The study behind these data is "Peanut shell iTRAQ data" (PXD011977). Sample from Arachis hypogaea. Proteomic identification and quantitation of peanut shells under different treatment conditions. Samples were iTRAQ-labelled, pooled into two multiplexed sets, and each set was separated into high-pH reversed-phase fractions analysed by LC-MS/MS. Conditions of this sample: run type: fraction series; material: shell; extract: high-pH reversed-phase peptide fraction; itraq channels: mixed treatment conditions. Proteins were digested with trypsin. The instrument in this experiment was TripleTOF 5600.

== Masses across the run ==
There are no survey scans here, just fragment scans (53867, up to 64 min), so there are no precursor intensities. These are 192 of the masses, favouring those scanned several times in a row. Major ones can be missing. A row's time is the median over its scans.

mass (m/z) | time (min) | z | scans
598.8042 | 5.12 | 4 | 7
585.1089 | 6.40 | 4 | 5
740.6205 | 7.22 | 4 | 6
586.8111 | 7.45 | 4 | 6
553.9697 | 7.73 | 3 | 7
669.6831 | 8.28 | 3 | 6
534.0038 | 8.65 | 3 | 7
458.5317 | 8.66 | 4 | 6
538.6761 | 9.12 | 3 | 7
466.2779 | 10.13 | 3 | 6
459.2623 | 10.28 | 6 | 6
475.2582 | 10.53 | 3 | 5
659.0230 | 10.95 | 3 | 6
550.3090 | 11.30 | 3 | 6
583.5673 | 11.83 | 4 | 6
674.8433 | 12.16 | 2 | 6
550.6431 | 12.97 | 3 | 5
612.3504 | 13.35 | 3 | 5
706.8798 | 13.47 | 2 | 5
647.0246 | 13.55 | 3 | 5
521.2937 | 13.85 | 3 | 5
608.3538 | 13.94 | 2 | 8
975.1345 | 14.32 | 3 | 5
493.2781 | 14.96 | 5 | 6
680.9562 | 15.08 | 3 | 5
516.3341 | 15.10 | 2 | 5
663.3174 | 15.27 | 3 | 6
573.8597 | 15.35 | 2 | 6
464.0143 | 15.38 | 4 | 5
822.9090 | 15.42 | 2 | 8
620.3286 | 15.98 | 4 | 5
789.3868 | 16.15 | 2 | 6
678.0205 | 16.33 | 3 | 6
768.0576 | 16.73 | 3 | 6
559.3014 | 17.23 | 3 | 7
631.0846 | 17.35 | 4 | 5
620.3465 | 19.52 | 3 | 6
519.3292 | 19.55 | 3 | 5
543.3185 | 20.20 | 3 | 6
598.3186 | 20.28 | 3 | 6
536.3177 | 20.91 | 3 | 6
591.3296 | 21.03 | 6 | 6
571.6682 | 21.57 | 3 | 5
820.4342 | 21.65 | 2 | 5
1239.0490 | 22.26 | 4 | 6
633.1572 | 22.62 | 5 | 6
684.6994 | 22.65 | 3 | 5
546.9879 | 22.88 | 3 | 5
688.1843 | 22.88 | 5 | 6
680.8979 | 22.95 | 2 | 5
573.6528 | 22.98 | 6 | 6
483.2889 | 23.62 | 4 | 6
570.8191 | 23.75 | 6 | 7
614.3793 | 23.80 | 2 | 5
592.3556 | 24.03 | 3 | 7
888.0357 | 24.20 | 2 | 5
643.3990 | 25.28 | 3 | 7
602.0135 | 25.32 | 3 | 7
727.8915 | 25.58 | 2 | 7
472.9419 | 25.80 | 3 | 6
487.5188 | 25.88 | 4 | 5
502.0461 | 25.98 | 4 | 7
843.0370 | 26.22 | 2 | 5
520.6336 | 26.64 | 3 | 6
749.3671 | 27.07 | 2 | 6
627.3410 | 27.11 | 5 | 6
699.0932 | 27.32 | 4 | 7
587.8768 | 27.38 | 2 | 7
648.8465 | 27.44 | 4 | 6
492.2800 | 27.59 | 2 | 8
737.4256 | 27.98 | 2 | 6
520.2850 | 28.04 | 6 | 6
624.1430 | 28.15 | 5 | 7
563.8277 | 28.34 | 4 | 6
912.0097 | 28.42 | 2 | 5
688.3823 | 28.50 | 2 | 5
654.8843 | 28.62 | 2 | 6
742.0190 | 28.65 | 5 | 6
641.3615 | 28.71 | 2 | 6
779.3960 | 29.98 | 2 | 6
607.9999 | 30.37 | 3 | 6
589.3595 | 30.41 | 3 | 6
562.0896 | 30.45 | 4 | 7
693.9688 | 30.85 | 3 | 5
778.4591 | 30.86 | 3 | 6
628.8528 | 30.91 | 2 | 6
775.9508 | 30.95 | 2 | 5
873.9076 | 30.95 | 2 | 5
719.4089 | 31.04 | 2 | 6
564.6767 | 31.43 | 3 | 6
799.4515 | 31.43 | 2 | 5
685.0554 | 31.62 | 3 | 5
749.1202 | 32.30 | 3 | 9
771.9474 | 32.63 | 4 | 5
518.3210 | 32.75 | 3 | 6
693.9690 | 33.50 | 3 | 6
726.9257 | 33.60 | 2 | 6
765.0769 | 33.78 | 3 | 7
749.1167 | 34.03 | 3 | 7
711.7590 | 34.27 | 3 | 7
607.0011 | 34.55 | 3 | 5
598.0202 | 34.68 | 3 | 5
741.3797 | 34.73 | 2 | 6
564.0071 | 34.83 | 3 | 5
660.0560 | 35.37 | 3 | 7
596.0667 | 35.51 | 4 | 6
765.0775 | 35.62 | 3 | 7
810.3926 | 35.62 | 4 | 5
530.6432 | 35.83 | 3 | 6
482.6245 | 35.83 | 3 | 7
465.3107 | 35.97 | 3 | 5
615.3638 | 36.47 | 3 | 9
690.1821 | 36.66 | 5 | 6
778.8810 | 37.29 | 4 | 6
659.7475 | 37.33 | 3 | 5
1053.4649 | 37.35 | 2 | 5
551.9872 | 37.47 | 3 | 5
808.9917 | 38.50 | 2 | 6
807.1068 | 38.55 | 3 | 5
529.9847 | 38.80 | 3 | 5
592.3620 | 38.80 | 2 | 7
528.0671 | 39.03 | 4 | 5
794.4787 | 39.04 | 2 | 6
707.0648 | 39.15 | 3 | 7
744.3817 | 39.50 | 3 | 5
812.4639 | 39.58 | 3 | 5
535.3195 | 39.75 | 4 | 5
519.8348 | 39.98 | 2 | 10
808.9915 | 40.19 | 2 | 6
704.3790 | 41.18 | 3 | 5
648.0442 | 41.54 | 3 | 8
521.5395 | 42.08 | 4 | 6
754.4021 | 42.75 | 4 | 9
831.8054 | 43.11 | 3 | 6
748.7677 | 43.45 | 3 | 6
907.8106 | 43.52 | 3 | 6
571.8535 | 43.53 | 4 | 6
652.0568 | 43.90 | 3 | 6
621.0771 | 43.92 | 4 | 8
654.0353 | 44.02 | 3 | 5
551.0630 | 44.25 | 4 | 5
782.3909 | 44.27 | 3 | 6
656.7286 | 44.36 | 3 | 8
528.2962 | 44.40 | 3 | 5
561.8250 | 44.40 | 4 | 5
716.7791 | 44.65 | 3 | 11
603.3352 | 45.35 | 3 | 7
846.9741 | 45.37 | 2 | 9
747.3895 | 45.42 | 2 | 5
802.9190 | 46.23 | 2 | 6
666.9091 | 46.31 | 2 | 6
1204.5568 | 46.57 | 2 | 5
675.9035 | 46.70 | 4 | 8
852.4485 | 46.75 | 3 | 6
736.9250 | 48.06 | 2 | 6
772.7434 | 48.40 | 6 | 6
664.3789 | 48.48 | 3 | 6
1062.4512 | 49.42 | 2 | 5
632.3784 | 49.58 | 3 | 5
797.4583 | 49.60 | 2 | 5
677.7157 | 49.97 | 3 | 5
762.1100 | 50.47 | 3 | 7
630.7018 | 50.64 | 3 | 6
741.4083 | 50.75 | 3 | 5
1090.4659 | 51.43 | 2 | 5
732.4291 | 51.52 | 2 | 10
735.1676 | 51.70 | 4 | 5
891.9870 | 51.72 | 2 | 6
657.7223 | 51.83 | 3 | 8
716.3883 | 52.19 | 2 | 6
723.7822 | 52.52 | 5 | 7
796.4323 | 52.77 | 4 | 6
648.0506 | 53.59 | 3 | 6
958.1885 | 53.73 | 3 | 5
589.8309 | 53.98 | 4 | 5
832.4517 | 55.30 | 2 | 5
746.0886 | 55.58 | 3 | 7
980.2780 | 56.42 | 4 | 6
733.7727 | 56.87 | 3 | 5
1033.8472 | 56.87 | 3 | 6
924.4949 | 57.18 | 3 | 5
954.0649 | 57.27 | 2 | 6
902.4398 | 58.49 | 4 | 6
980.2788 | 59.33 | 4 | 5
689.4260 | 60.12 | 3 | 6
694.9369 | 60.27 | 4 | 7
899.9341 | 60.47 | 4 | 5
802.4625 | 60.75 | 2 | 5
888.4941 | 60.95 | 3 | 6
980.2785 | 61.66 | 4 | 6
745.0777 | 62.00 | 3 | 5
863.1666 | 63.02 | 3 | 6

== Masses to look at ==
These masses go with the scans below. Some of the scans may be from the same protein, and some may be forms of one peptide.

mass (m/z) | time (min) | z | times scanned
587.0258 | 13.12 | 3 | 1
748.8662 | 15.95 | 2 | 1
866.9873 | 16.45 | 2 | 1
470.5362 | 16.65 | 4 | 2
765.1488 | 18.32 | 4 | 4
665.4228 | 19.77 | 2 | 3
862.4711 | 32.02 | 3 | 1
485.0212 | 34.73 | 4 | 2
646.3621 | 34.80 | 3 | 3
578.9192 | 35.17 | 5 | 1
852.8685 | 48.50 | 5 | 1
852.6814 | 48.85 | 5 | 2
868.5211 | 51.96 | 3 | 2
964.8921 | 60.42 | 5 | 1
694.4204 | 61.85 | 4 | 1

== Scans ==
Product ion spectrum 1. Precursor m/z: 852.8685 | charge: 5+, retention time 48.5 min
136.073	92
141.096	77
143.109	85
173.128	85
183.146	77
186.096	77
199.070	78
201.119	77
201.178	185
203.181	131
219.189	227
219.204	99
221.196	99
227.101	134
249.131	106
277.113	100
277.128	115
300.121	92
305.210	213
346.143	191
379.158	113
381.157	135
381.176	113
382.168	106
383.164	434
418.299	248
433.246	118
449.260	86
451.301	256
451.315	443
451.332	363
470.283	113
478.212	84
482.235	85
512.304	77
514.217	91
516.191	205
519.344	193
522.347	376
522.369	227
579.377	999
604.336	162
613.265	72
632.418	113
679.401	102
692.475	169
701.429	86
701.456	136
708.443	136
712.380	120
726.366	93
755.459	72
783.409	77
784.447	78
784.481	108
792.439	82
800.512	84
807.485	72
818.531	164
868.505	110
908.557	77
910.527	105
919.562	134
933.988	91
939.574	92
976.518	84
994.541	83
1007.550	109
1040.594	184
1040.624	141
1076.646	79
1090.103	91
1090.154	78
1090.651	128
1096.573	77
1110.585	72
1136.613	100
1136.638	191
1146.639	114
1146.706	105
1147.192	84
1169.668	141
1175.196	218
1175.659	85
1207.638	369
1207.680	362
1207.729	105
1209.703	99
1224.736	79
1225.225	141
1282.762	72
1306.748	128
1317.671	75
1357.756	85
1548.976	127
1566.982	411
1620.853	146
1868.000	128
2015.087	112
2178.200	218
Annotation: 451.32 y1 +K(itraq8) | 522.35 y2 +A | 579.38 y3 +G | 807.49 y5 +DL | 1110.59 y8 +SDT | 1207.64 y9 +P | 604.34 y9^2 | 418.30 b1 +(itraq8)-I | 519.34 b2 +T | 632.42 b3 +L | 818.53 b5 +SV | 919.56 b6 +T | 1566.98 b9 +QSK(itraq8) | 1040.59 b14^2 | 1175.20 b17^2 +VIG | 1224.74 b18^2 +V | 1317.67 y10-H2O | 701.46 b4-H2O | 800.51 b5-H2O | 1548.98 b9-H2O | 300.12 PSD internal | 514.22 PETGE internal | 516.19 PSDTD internal | 305.21 tag ion
Sequence: (itraq8)-ITLSVTQSK(itraq8)PETGEVIGVFESIQPSDTDLGAK(itraq8) picked at isotope +1
P(correct): 0.65
Close rivals: (itraq8)-ITLSVTQSK(itraq8)PETGEVIGVFESIQ(deam)PSDTDLGAK(itraq8) (confidence 0.15); none of these (confidence 0.20)

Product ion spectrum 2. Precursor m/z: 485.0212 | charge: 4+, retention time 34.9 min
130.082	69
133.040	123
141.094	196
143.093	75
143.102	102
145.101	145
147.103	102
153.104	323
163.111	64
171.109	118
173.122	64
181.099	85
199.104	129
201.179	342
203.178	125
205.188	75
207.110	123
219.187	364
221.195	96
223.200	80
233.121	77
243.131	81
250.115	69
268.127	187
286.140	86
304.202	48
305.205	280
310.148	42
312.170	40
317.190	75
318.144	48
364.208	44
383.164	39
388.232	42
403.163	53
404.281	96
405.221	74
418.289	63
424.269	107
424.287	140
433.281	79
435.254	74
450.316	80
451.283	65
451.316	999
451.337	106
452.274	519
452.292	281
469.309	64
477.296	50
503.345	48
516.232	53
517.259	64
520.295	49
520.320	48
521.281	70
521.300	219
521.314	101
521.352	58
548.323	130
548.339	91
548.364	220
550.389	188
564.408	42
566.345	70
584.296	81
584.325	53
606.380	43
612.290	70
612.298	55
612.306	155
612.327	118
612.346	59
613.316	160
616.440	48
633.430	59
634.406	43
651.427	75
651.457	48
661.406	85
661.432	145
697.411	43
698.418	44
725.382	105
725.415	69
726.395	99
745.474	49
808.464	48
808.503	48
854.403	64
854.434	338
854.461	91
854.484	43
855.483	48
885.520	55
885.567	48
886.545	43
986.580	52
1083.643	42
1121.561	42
Annotation: 451.32 y1 +K(itraq8) | 550.39 y2 +V | 651.43 y3 +T | 885.52 y5 +SF | 986.58 y6 +T | 1083.64 y7 +P | 452.27 b1 +(itraq8)-F | 612.31 b2 +C(cam) | 725.38 b3 +L | 854.43 b4 +E | 633.43 y3-H2O | 634.41 y3-NH3 | 1121.56 b7-H2O | 424.29 a1 | 584.33 a2 | 697.41 a3 | 268.13 PTS-H2O internal | 286.14 PTS internal | 403.16 C(cam)LE internal
Sequence: (itraq8)-FC(cam)LEPTSFTVK(itraq8)
P(correct): 0.99

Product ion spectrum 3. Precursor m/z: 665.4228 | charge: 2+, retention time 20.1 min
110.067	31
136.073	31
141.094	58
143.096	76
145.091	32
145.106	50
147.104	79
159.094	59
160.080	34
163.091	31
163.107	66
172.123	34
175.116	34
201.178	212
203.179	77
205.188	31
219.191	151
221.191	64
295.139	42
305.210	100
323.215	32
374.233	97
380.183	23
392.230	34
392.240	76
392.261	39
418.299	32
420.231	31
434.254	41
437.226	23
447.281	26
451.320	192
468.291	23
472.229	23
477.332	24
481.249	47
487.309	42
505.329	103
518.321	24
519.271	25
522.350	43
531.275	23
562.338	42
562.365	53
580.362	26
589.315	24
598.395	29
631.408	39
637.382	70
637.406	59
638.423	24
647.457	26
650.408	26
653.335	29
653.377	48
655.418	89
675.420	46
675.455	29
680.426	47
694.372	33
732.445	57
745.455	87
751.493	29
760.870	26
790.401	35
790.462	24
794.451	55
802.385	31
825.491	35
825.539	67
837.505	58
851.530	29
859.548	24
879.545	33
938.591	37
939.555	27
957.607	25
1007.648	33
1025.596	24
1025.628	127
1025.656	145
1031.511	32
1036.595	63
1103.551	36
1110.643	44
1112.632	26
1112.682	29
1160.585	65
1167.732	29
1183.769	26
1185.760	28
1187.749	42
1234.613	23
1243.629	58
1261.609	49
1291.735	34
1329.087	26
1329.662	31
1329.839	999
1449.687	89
Annotation: 451.32 y1 +K(itraq8) | 598.40 y2 +F | 655.42 y3 +G | 938.59 y6 +IGL | 392.24 b1 +(itraq8)-S | 505.33 b2 +I | 732.45 b5 +GLG | 487.31 b2-H2O | 477.33 a2 | 1329.84 p
Sequence: (itraq8)-SIGLGFK(itraq8)
P(correct): 0.40
Close rivals: none of these (confidence 0.60)

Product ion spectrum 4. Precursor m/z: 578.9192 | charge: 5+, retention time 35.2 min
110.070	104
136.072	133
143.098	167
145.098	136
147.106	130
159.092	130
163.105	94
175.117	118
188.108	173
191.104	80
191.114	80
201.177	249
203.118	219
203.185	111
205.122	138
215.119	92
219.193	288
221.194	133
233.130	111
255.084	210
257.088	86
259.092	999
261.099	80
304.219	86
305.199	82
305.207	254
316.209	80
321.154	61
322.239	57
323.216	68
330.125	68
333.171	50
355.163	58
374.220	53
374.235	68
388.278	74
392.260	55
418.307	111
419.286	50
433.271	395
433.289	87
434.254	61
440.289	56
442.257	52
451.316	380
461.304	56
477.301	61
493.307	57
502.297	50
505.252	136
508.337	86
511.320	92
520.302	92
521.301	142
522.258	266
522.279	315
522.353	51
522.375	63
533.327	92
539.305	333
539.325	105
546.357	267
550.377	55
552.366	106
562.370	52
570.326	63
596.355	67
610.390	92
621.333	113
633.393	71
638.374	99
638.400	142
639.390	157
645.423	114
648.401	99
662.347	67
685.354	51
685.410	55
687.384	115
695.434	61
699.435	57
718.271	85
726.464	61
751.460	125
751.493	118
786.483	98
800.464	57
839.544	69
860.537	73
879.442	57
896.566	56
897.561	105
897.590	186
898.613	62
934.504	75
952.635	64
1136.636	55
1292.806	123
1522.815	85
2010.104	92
Annotation: 175.12 y1 +R | 522.26 y4 +PSY | 621.33 y5 +V | 433.27 b1 +(itraq8)-Q | 546.36 b2 +L | 645.42 b3 +V | 1292.81 b7 | 695.43 b8^2 +P | 321.15 y2-NH3 | 699.44 b4-NH3 | 638.40 b7-NH3^2
Sequence: (itraq8)-QLVASGK(itraq8)PDN(deam)FGGEFLVPSYR
P(correct): 0.55
Close rivals: (itraq8)-QLVASGK(itraq8)PDNFGGEFLVPSYR picked at isotope +1 (confidence 0.35)
A deamidated peptide is hard to tell from a heavier isotope of the unmodified one.

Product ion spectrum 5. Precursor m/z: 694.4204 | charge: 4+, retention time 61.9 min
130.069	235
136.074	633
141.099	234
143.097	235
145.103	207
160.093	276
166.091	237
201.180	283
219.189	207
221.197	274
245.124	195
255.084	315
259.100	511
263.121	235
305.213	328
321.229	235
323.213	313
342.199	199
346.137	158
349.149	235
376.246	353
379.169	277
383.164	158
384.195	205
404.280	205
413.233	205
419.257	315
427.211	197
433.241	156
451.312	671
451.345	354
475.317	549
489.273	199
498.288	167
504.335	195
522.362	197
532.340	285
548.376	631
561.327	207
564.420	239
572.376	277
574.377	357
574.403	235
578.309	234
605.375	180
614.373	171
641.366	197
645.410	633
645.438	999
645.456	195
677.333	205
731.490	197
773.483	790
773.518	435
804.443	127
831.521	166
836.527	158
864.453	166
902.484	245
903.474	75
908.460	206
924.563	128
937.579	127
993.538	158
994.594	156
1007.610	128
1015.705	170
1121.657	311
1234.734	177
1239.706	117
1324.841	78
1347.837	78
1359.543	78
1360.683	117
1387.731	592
Annotation: 451.31 y1 +K(itraq8) | 548.38 y2 +P | 323.21 y3^2 +P | 376.25 b1 +(itraq8)-A | 475.32 b2 +V | 574.38 b3 +V | 773.48 b5 +AQ | 1234.73 b9 | 342.20 IID internal | 349.15 QYG internal | 136.07 imm(Y) | 305.21 tag ion
Sequence: (itraq8)-AVVAQYGQIIIDLLAADAPPK(itraq8)
P(correct): 0.90

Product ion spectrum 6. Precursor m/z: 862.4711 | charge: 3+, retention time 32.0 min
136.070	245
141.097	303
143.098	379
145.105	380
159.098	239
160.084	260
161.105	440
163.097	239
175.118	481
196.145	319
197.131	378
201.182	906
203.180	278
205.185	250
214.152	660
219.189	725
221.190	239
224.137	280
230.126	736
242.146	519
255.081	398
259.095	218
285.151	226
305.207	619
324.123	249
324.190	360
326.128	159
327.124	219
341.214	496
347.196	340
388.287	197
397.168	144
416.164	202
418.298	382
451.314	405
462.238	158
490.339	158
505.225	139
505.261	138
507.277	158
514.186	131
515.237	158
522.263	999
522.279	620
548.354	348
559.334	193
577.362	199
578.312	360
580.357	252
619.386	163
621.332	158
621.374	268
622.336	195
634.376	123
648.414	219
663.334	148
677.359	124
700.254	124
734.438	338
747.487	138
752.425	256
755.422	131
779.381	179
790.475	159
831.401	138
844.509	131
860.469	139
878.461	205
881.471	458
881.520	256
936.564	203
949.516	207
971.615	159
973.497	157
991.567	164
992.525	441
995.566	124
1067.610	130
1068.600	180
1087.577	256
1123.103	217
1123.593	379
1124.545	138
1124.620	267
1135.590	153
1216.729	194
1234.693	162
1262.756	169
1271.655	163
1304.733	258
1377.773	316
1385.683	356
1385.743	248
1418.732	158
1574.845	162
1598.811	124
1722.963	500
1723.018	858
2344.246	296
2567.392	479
Annotation: 175.12 y1 +R | 522.26 y4 +PSY | 621.33 y5 +V | 881.47 y7 +FL | 1271.66 y11 | 1385.68 y12 +N | 1087.58 y17^2 | 1123.10 y18^2 +A | 2344.25 y19 +V | 242.15 b2 +QL | 341.21 b3 +V | 1124.62 b19^2 | 992.53 y8-H2O | 224.14 b2-H2O | 324.19 b3-NH3 | 214.15 a2 | 577.36 SGK(itraq8) internal
Sequence: QLVASGK(itraq8)PDNFGGEFLVPSYR
P(correct): 0.99

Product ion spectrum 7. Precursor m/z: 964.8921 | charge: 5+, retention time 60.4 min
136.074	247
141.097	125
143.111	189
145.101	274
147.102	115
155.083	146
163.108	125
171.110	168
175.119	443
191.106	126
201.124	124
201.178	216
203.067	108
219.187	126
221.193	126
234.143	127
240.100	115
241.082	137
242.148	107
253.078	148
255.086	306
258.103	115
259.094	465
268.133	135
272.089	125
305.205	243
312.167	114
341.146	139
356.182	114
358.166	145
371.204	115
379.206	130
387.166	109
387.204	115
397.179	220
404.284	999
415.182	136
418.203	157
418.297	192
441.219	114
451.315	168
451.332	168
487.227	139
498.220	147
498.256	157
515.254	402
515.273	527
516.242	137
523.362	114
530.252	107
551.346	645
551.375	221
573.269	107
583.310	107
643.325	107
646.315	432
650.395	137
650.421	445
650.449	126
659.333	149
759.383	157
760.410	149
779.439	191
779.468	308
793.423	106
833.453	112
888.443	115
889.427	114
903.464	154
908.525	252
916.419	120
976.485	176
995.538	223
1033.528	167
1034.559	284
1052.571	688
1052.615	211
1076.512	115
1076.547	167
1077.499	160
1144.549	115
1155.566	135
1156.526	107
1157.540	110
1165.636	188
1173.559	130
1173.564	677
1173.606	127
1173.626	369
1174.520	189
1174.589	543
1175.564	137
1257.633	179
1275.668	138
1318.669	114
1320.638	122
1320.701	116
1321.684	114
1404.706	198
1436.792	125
Annotation: 175.12 y1 +R | 418.20 y4 +GAD | 515.25 y5 +P | 759.38 y7 +LM | 1076.51 y10 +TSE | 1173.56 y11 +P | 1320.64 y12 +F | 404.28 b1 +(itraq8)-V | 551.35 b2 +F | 650.42 b3 +V | 779.47 b4 +E | 995.54 b6 +ES | 1052.57 b7 +G | 1165.64 b8 +I | 530.25 y10-NH3^2 | 1155.57 y11-H2O | 1156.53 y11-NH3 | 1034.56 b7-H2O | 523.36 a2 | 341.15 PGAD internal | 415.18 PTSE internal | 1157.54 y11-NH3 isotope
Sequence: (itraq8)-VFVEESGISDSLSAEQFLVEREEMLQELFPTSELMPGADR picked at isotope +1
P(correct): 0.80
Close rivals: (itraq8)-VFVEESGISDSLSAEQFLVEREEMLQ(deam)ELFPTSELMPGADR (confidence 0.05); none of these (confidence 0.15)
A deamidated peptide is hard to tell from a heavier isotope of the unmodified one.

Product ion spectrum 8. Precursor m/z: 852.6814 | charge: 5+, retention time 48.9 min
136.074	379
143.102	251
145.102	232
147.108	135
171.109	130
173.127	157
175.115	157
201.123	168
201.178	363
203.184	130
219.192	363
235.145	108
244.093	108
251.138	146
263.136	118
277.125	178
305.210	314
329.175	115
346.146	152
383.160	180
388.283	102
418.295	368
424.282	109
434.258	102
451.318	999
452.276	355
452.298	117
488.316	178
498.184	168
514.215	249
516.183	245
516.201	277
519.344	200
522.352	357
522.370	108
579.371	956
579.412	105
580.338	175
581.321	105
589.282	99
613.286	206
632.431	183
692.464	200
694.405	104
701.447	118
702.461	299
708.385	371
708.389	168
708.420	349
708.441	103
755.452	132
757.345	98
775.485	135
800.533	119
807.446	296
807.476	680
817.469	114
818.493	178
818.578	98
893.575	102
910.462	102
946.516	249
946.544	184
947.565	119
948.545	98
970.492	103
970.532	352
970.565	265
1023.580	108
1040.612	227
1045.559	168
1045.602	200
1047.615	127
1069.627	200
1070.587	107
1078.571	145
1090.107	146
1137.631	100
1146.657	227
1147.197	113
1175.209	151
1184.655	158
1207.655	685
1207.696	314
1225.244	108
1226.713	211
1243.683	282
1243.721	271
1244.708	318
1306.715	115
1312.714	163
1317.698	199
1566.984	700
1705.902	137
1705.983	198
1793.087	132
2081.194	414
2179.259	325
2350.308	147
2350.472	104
Annotation: 451.32 y1 +K(itraq8) | 522.35 y2 +A | 579.37 y3 +G | 692.46 y4 +L | 807.48 y5 +D | 1023.58 y7 +DT | 1207.66 y9 +PS | 418.30 b1 +(itraq8)-I | 519.34 b2 +T | 632.43 b3 +L | 1047.62 b7 | 1566.98 b9 +SK(itraq8) | 1793.09 b11 +PE | 947.57 b12^2 +T | 2179.26 b15 +GEV | 1090.11 b15^2 | 1146.66 b16^2 +I | 1317.70 y10-H2O | 701.45 b4-H2O | 800.53 b5-H2O | 775.49 b9-NH3^2 | 514.22 PETGE internal | 613.29 PETGEV internal | 305.21 tag ion
Sequence: (itraq8)-ITLSVTQSK(itraq8)PETGEVIGVFESIQPSDTDLGAK(itraq8)
P(correct): 0.99
Likely also present: (itraq8)-FQQVYVDQPTVEDTISILR (3+), giving 488.32 y4 | 580.34 b2 | 946.52 y8 | 970.53 b5 | 1243.68 y11

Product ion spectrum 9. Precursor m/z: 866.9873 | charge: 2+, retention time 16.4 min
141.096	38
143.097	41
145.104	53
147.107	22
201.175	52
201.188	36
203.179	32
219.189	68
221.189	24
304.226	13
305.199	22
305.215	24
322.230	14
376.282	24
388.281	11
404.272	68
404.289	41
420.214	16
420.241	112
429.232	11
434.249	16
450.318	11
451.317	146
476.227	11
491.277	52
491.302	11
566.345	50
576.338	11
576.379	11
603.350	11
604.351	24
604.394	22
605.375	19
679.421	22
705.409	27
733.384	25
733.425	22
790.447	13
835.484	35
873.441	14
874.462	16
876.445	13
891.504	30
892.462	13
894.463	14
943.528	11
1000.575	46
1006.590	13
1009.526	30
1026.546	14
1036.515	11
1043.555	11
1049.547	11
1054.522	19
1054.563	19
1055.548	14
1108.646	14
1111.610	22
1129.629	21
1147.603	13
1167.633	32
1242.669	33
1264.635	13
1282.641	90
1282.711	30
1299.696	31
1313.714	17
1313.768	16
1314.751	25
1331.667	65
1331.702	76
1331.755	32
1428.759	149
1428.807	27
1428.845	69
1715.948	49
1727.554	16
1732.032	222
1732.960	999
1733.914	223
Annotation: 451.32 y1 +K(itraq8) | 566.35 y2 +D | 679.42 y3 +I | 943.53 y5 +TY | 1000.58 y6 +G | 1242.67 y8 +IE | 1313.71 y9 +A | 420.24 b1 +(itraq8)-D | 491.28 b2 +A | 604.35 b3 +I | 1054.52 b7 | 1167.63 b8 +I | 1282.64 b9 +D | 1111.61 y7-H2O | 1036.52 b7-H2O | 1264.64 b9-H2O | 1732.96 p
Sequence: (itraq8)-DAIEGTYIDK(itraq8)
P(correct): 0.99

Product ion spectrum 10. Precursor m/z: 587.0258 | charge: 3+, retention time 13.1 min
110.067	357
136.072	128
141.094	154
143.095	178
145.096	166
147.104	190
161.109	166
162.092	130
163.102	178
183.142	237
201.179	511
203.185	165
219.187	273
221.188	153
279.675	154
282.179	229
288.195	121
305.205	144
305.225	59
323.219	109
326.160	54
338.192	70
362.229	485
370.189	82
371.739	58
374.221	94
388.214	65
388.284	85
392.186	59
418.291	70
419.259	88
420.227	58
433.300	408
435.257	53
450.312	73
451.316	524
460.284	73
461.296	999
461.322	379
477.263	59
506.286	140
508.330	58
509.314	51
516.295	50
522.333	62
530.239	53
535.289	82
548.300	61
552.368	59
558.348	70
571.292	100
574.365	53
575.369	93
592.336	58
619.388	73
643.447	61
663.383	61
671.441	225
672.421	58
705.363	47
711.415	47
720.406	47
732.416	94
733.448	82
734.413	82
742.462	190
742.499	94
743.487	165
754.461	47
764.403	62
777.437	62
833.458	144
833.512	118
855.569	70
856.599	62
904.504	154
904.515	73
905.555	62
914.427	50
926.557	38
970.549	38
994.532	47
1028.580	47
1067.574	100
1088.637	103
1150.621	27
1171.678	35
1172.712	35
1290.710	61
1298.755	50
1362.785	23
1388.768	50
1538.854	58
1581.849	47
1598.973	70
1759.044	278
Annotation: 451.32 y1 +K(itraq8) | 732.42 y4 +GSH | 833.46 y5 +T | 904.52 y6 +A | 1088.64 y8 +AL | 1298.76 y10 +PI | 362.23 b1 +(itraq8)-G | 461.30 b2 +V | 558.35 b3 +P | 671.44 b4 +I | 742.46 b5 +A | 855.57 b6 +L | 1171.68 b10 | 1290.71 b11-H2O | 433.30 a2 | 1759.04 p | 282.18 PIA internal | 110.07 imm(H)
Sequence: (itraq8)-GVPIALATGSHK(itraq8)
P(correct): 0.99

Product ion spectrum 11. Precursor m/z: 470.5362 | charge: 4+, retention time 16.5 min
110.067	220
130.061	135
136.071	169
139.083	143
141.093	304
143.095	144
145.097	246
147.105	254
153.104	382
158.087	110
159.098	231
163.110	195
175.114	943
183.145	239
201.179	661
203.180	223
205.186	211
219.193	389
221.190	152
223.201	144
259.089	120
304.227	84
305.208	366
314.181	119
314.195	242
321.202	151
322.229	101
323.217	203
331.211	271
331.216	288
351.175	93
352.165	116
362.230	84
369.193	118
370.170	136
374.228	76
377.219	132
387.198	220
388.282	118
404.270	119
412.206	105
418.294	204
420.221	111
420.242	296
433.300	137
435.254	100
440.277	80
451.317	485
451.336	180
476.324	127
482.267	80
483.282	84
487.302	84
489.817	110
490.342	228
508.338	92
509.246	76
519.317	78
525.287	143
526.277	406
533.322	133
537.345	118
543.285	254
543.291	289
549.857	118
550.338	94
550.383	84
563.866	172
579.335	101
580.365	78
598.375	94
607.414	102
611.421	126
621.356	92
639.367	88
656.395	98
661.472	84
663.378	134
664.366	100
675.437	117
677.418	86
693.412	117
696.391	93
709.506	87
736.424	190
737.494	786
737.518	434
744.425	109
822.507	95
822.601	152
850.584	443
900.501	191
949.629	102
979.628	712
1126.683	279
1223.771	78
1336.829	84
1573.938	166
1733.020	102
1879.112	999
Annotation: 331.22 y2 +RR | 543.29 y4 +PD | 656.40 y5 +L | 377.22 y6^2 +P | 900.50 y7 +F | 737.52 b1 +(itraq8)-K(itraq8) | 850.58 b2 +I | 979.63 b3 +E | 1126.68 b4 +F | 563.87 b4^2 | 1223.77 b5 +P | 1336.83 b6 +L | 314.20 y2-NH3 | 525.29 y4-H2O | 526.28 y4-NH3 | 639.37 y5-NH3 | 736.42 y6-NH3 | 709.51 a1 | 822.60 a2 | 1879.11 p | 482.27 LPDR internal | 305.21 tag ion
Sequence: (itraq8)-K(itraq8)IEFPLPDRR
P(correct): 0.99

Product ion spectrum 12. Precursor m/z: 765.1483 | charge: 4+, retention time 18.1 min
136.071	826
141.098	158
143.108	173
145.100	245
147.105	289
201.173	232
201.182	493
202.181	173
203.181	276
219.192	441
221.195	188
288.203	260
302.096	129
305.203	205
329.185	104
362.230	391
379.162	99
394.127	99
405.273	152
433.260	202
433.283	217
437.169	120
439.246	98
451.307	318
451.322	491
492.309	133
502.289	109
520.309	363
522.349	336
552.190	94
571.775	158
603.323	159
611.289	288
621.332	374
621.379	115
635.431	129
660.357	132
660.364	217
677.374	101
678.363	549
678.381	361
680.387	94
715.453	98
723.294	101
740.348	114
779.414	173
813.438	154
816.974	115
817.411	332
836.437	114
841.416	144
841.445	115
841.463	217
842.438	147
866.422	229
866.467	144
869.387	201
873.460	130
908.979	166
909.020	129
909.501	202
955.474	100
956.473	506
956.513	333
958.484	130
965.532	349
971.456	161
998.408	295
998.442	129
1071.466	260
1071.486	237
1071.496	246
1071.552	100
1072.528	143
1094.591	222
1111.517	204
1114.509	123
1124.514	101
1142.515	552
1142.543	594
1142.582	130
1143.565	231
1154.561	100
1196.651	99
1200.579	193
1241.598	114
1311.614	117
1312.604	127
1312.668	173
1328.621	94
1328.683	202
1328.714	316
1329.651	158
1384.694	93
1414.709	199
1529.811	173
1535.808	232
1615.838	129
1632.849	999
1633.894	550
Annotation: 451.32 y1 +K(itraq8) | 522.35 y2 +A | 635.43 y3 +L | 1535.81 y12 | 1632.85 y13 +P | 873.46 y14^2 +L | 908.98 y15^2 +A | 362.23 b1 +(itraq8)-G | 520.31 b3 +AS | 678.38 b5 +TG | 841.45 b6 +Y | 956.47 b7 +D | 1071.49 b8 +N(deam) | 1142.52 b9 +A | 1241.60 b10 +V | 1615.84 y13-NH3 | 502.29 b3-H2O | 660.36 b5-H2O | 1124.51 b9-H2O | 405.27 a2 | 492.31 a3 | 813.44 a6 | 302.10 DN(deam)A internal | 394.13 YDN(deam) internal | 437.17 TGYD internal
Sequence: (itraq8)-GASTGYDN(deam)AVALPAGGRGDEEELAK(itraq8)
P(correct): 0.98

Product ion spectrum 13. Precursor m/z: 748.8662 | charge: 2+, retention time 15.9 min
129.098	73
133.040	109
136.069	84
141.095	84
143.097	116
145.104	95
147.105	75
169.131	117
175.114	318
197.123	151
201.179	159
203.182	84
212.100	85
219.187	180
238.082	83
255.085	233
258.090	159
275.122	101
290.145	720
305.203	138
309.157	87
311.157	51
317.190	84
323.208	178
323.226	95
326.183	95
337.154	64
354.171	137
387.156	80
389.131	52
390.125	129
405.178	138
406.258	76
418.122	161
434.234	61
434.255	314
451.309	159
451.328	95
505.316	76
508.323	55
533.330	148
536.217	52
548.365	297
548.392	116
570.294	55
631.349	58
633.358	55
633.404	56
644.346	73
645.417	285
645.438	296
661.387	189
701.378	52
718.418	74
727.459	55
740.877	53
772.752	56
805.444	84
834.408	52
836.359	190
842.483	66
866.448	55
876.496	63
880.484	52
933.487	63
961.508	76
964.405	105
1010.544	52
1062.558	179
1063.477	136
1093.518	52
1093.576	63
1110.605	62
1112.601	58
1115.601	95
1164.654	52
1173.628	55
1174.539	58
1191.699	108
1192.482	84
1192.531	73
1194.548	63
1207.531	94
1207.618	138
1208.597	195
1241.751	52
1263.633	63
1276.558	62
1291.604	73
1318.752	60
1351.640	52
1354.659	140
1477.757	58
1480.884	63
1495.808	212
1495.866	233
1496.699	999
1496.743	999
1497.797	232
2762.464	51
Annotation: 290.15 y2 +DR | 405.18 y3 +N(deam) | 536.22 y4 +M | 964.41 y8 | 1063.48 y9 +V | 434.26 b1 +(itraq8)-E | 533.33 b2 +V | 661.39 b3 +Q | 718.42 b4 +G | 961.51 b6 +WG | 387.16 y3-H2O | 644.35 b3-NH3 | 701.38 b4-NH3 | 406.26 a1 | 633.40 a3
Sequence: (itraq8)-EVQGWGMN(deam)DR
P(correct): 0.99

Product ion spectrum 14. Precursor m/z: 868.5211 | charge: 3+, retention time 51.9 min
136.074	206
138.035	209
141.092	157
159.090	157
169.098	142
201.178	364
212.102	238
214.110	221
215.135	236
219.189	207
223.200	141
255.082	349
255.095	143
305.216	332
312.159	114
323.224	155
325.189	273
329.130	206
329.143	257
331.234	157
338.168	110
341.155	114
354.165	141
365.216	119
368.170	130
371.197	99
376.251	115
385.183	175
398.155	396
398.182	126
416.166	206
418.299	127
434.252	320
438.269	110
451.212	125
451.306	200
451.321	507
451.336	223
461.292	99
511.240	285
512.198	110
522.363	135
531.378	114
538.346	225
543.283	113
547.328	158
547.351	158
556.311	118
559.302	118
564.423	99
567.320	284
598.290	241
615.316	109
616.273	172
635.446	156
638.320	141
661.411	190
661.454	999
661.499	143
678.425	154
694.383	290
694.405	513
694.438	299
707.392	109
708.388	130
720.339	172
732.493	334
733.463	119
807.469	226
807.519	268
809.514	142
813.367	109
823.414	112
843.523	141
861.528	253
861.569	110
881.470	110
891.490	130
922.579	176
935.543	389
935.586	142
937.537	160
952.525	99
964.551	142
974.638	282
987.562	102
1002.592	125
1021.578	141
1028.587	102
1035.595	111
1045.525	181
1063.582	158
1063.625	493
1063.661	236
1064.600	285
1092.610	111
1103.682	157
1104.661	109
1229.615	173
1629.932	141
Annotation: 451.32 y1 +K(itraq8) | 661.45 y3 +PI | 331.23 y3^2 | 732.49 y4 +A | 861.53 y5 +E | 1103.68 y7 +EL | 434.25 b1 +(itraq8)-E | 694.41 b3 +IF | 935.54 b5 +LQ | 1063.63 b6 +Q | 1629.93 b11 | 843.52 y5-H2O | 325.19 PNL internal | 438.27 PNLL internal
Sequence: (itraq8)-EIFLQQPNLLELEAPIK(itraq8)
P(correct): 0.99

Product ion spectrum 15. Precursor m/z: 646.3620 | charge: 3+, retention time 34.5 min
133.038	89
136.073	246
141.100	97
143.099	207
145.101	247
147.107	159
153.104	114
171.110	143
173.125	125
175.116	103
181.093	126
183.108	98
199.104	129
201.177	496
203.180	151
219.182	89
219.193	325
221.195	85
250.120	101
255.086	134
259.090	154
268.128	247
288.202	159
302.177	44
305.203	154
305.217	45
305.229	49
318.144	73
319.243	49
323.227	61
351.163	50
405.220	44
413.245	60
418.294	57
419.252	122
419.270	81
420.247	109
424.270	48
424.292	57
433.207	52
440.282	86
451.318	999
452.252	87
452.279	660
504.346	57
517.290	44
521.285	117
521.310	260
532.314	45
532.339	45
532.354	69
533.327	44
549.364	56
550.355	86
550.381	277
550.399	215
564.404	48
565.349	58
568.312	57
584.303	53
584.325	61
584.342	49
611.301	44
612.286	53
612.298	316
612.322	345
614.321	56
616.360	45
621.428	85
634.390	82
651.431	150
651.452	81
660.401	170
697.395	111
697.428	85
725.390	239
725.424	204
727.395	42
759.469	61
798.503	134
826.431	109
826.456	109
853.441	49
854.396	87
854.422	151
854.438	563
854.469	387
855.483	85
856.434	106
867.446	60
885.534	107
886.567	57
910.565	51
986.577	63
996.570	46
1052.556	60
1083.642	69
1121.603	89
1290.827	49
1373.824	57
Same neutral mass as scan 2, in a different charge state and at about the same time. Recurring here: that scan's b3, b4, y1, y2, y3, y5, y6 and y7.
Annotation: 451.32 y1 +K(itraq8) | 550.38 y2 +V | 651.43 y3 +T | 798.50 y4 +F | 885.53 y5 +S | 986.58 y6 +T | 1083.64 y7 +P | 452.28 b1 +(itraq8)-F | 612.32 b2 +C(cam) | 725.39 b3 +L | 854.44 b4 +E | 1052.56 b6 +PT | 424.29 a1 | 584.33 a2 | 697.40 a3 | 433.21 PTSF internal
Sequence: (itraq8)-FC(cam)LEPTSFTVK(itraq8)
P(correct): 0.99

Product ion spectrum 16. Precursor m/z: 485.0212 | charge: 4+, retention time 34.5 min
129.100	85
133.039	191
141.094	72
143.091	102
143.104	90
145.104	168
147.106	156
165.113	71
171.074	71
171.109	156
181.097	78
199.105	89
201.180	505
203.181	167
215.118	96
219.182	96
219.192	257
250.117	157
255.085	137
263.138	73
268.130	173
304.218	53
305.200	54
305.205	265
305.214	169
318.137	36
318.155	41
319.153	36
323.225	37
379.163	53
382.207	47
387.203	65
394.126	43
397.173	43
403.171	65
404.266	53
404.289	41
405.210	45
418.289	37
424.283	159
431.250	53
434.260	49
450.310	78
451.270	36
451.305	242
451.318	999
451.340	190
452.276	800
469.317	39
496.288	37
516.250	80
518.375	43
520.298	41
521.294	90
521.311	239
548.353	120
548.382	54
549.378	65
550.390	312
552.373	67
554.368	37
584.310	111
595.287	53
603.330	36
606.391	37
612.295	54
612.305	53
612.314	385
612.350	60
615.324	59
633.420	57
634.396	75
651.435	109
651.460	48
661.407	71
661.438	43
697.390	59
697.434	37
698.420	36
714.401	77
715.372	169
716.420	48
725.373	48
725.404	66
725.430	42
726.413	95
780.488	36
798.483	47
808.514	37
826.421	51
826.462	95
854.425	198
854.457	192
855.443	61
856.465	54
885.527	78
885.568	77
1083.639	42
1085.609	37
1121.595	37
The same precursor as scan 2 and at about the same time. Recurring here: scan 2's b1, b2, b4, y1, y2, y3, y5 and y7.
Annotation: 451.32 y1 +K(itraq8) | 550.39 y2 +V | 651.44 y3 +T | 885.53 y5 +SF | 1083.64 y7 +PT | 452.28 b1 +(itraq8)-F | 612.31 b2 +C(cam) | 725.40 b3 +L | 854.43 b4 +E | 633.42 y3-H2O | 634.40 y3-NH3 | 780.49 y4-H2O | 434.26 y5-H2O^2 | 424.28 a1 | 584.31 a2 | 697.39 a3 | 305.21 tag ion
Sequence: (itraq8)-FC(cam)LEPTSFTVK(itraq8)
P(correct): 0.99

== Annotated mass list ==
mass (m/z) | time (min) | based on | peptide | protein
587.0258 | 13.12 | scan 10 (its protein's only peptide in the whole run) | (itraq8)-GVPIALATGSHK(itraq8) | glycerol-1-phosphatase (A0A445AV48) (rests on one peptide)
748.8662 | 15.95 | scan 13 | (itraq8)-EVQGWGMN(deam)DR | Serine/threonine-protein phosphatase (A0A6B9V7B2)
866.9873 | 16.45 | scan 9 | (itraq8)-DAIEGTYIDK(itraq8) | Small ribosomal subunit protein uS17 (A0A445AVN4)
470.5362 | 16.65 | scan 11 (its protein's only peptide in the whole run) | (itraq8)-K(itraq8)IEFPLPDRR | 26S proteasome regulatory subunit 6B homolog (A0A445ESM3) (rests on one peptide)
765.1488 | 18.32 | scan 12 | (itraq8)-GASTGYDN(deam)AVALPAGGRGDEEELAK(itraq8) | 33 kDa subunit of oxygen evolving system of photosystem II (A0A445EWR5)
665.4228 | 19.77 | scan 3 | (itraq8)-SIGLGFK(itraq8) (only a guess) | Small ribosomal subunit protein uS17 (A0A445AVN4), if the peptide is right
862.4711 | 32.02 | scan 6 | QLVASGK(itraq8)PDNFGGEFLVPSYR | 33 kDa subunit of oxygen evolving system of photosystem II (A0A445EWR5)
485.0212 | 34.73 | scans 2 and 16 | (itraq8)-FC(cam)LEPTSFTVK(itraq8) | 33 kDa subunit of oxygen evolving system of photosystem II (A0A445EWR5)
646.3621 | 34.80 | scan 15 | (itraq8)-FC(cam)LEPTSFTVK(itraq8) | 33 kDa subunit of oxygen evolving system of photosystem II (A0A445EWR5)
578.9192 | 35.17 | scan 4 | (itraq8)-QLVASGK(itraq8)PDN(deam)FGGEFLVPSYR (uncertain) | 33 kDa subunit of oxygen evolving system of photosystem II (A0A445EWR5)
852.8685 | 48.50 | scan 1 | (itraq8)-ITLSVTQSK(itraq8)PETGEVIGVFESIQPSDTDLGAK(itraq8) picked at isotope +1 (modification uncertain) | 33 kDa subunit of oxygen evolving system of photosystem II (A0A445EWR5)
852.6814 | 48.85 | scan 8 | (itraq8)-ITLSVTQSK(itraq8)PETGEVIGVFESIQPSDTDLGAK(itraq8) | 33 kDa subunit of oxygen evolving system of photosystem II (A0A445EWR5)
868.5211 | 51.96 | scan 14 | (itraq8)-EIFLQQPNLLELEAPIK(itraq8) | Serine/threonine-protein phosphatase (A0A6B9V7B2)
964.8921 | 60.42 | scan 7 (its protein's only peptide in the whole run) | (itraq8)-VFVEESGISDSLSAEQFLVEREEMLQELFPTSELMPGADR picked at isotope +1 (uncertain) | glycerol-1-phosphatase (A0A445AV48) (rests on one peptide)
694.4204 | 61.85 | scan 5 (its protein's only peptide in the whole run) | (itraq8)-AVVAQYGQIIIDLLAADAPPK(itraq8) | Aspartic proteinase (A0A445EL42) (rests on one peptide)

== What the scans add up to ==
- Scans 1, 2, 4, 6, 8, 12, 15 and 16: 4 peptides of 33 kDa subunit of oxygen evolving system of photosystem II (Ahy_A01g004653, A0A445EWR5). These scans cover residues 136-146, 217-237, 248-272 and 285-316 of its 333 residues.
- Scans 7 and 10: 2 peptides of glycerol-1-phosphatase (Ahy_B01g055084, A0A445AV48). These scans cover residues 135-174 and 183-194 of its 305 residues.
- Scans 13 and 14: 2 peptides of Serine/threonine-protein phosphatase (DS421_19g654240, A0A6B9V7B2). These scans cover residues 40-56 and 208-217 of its 325 residues.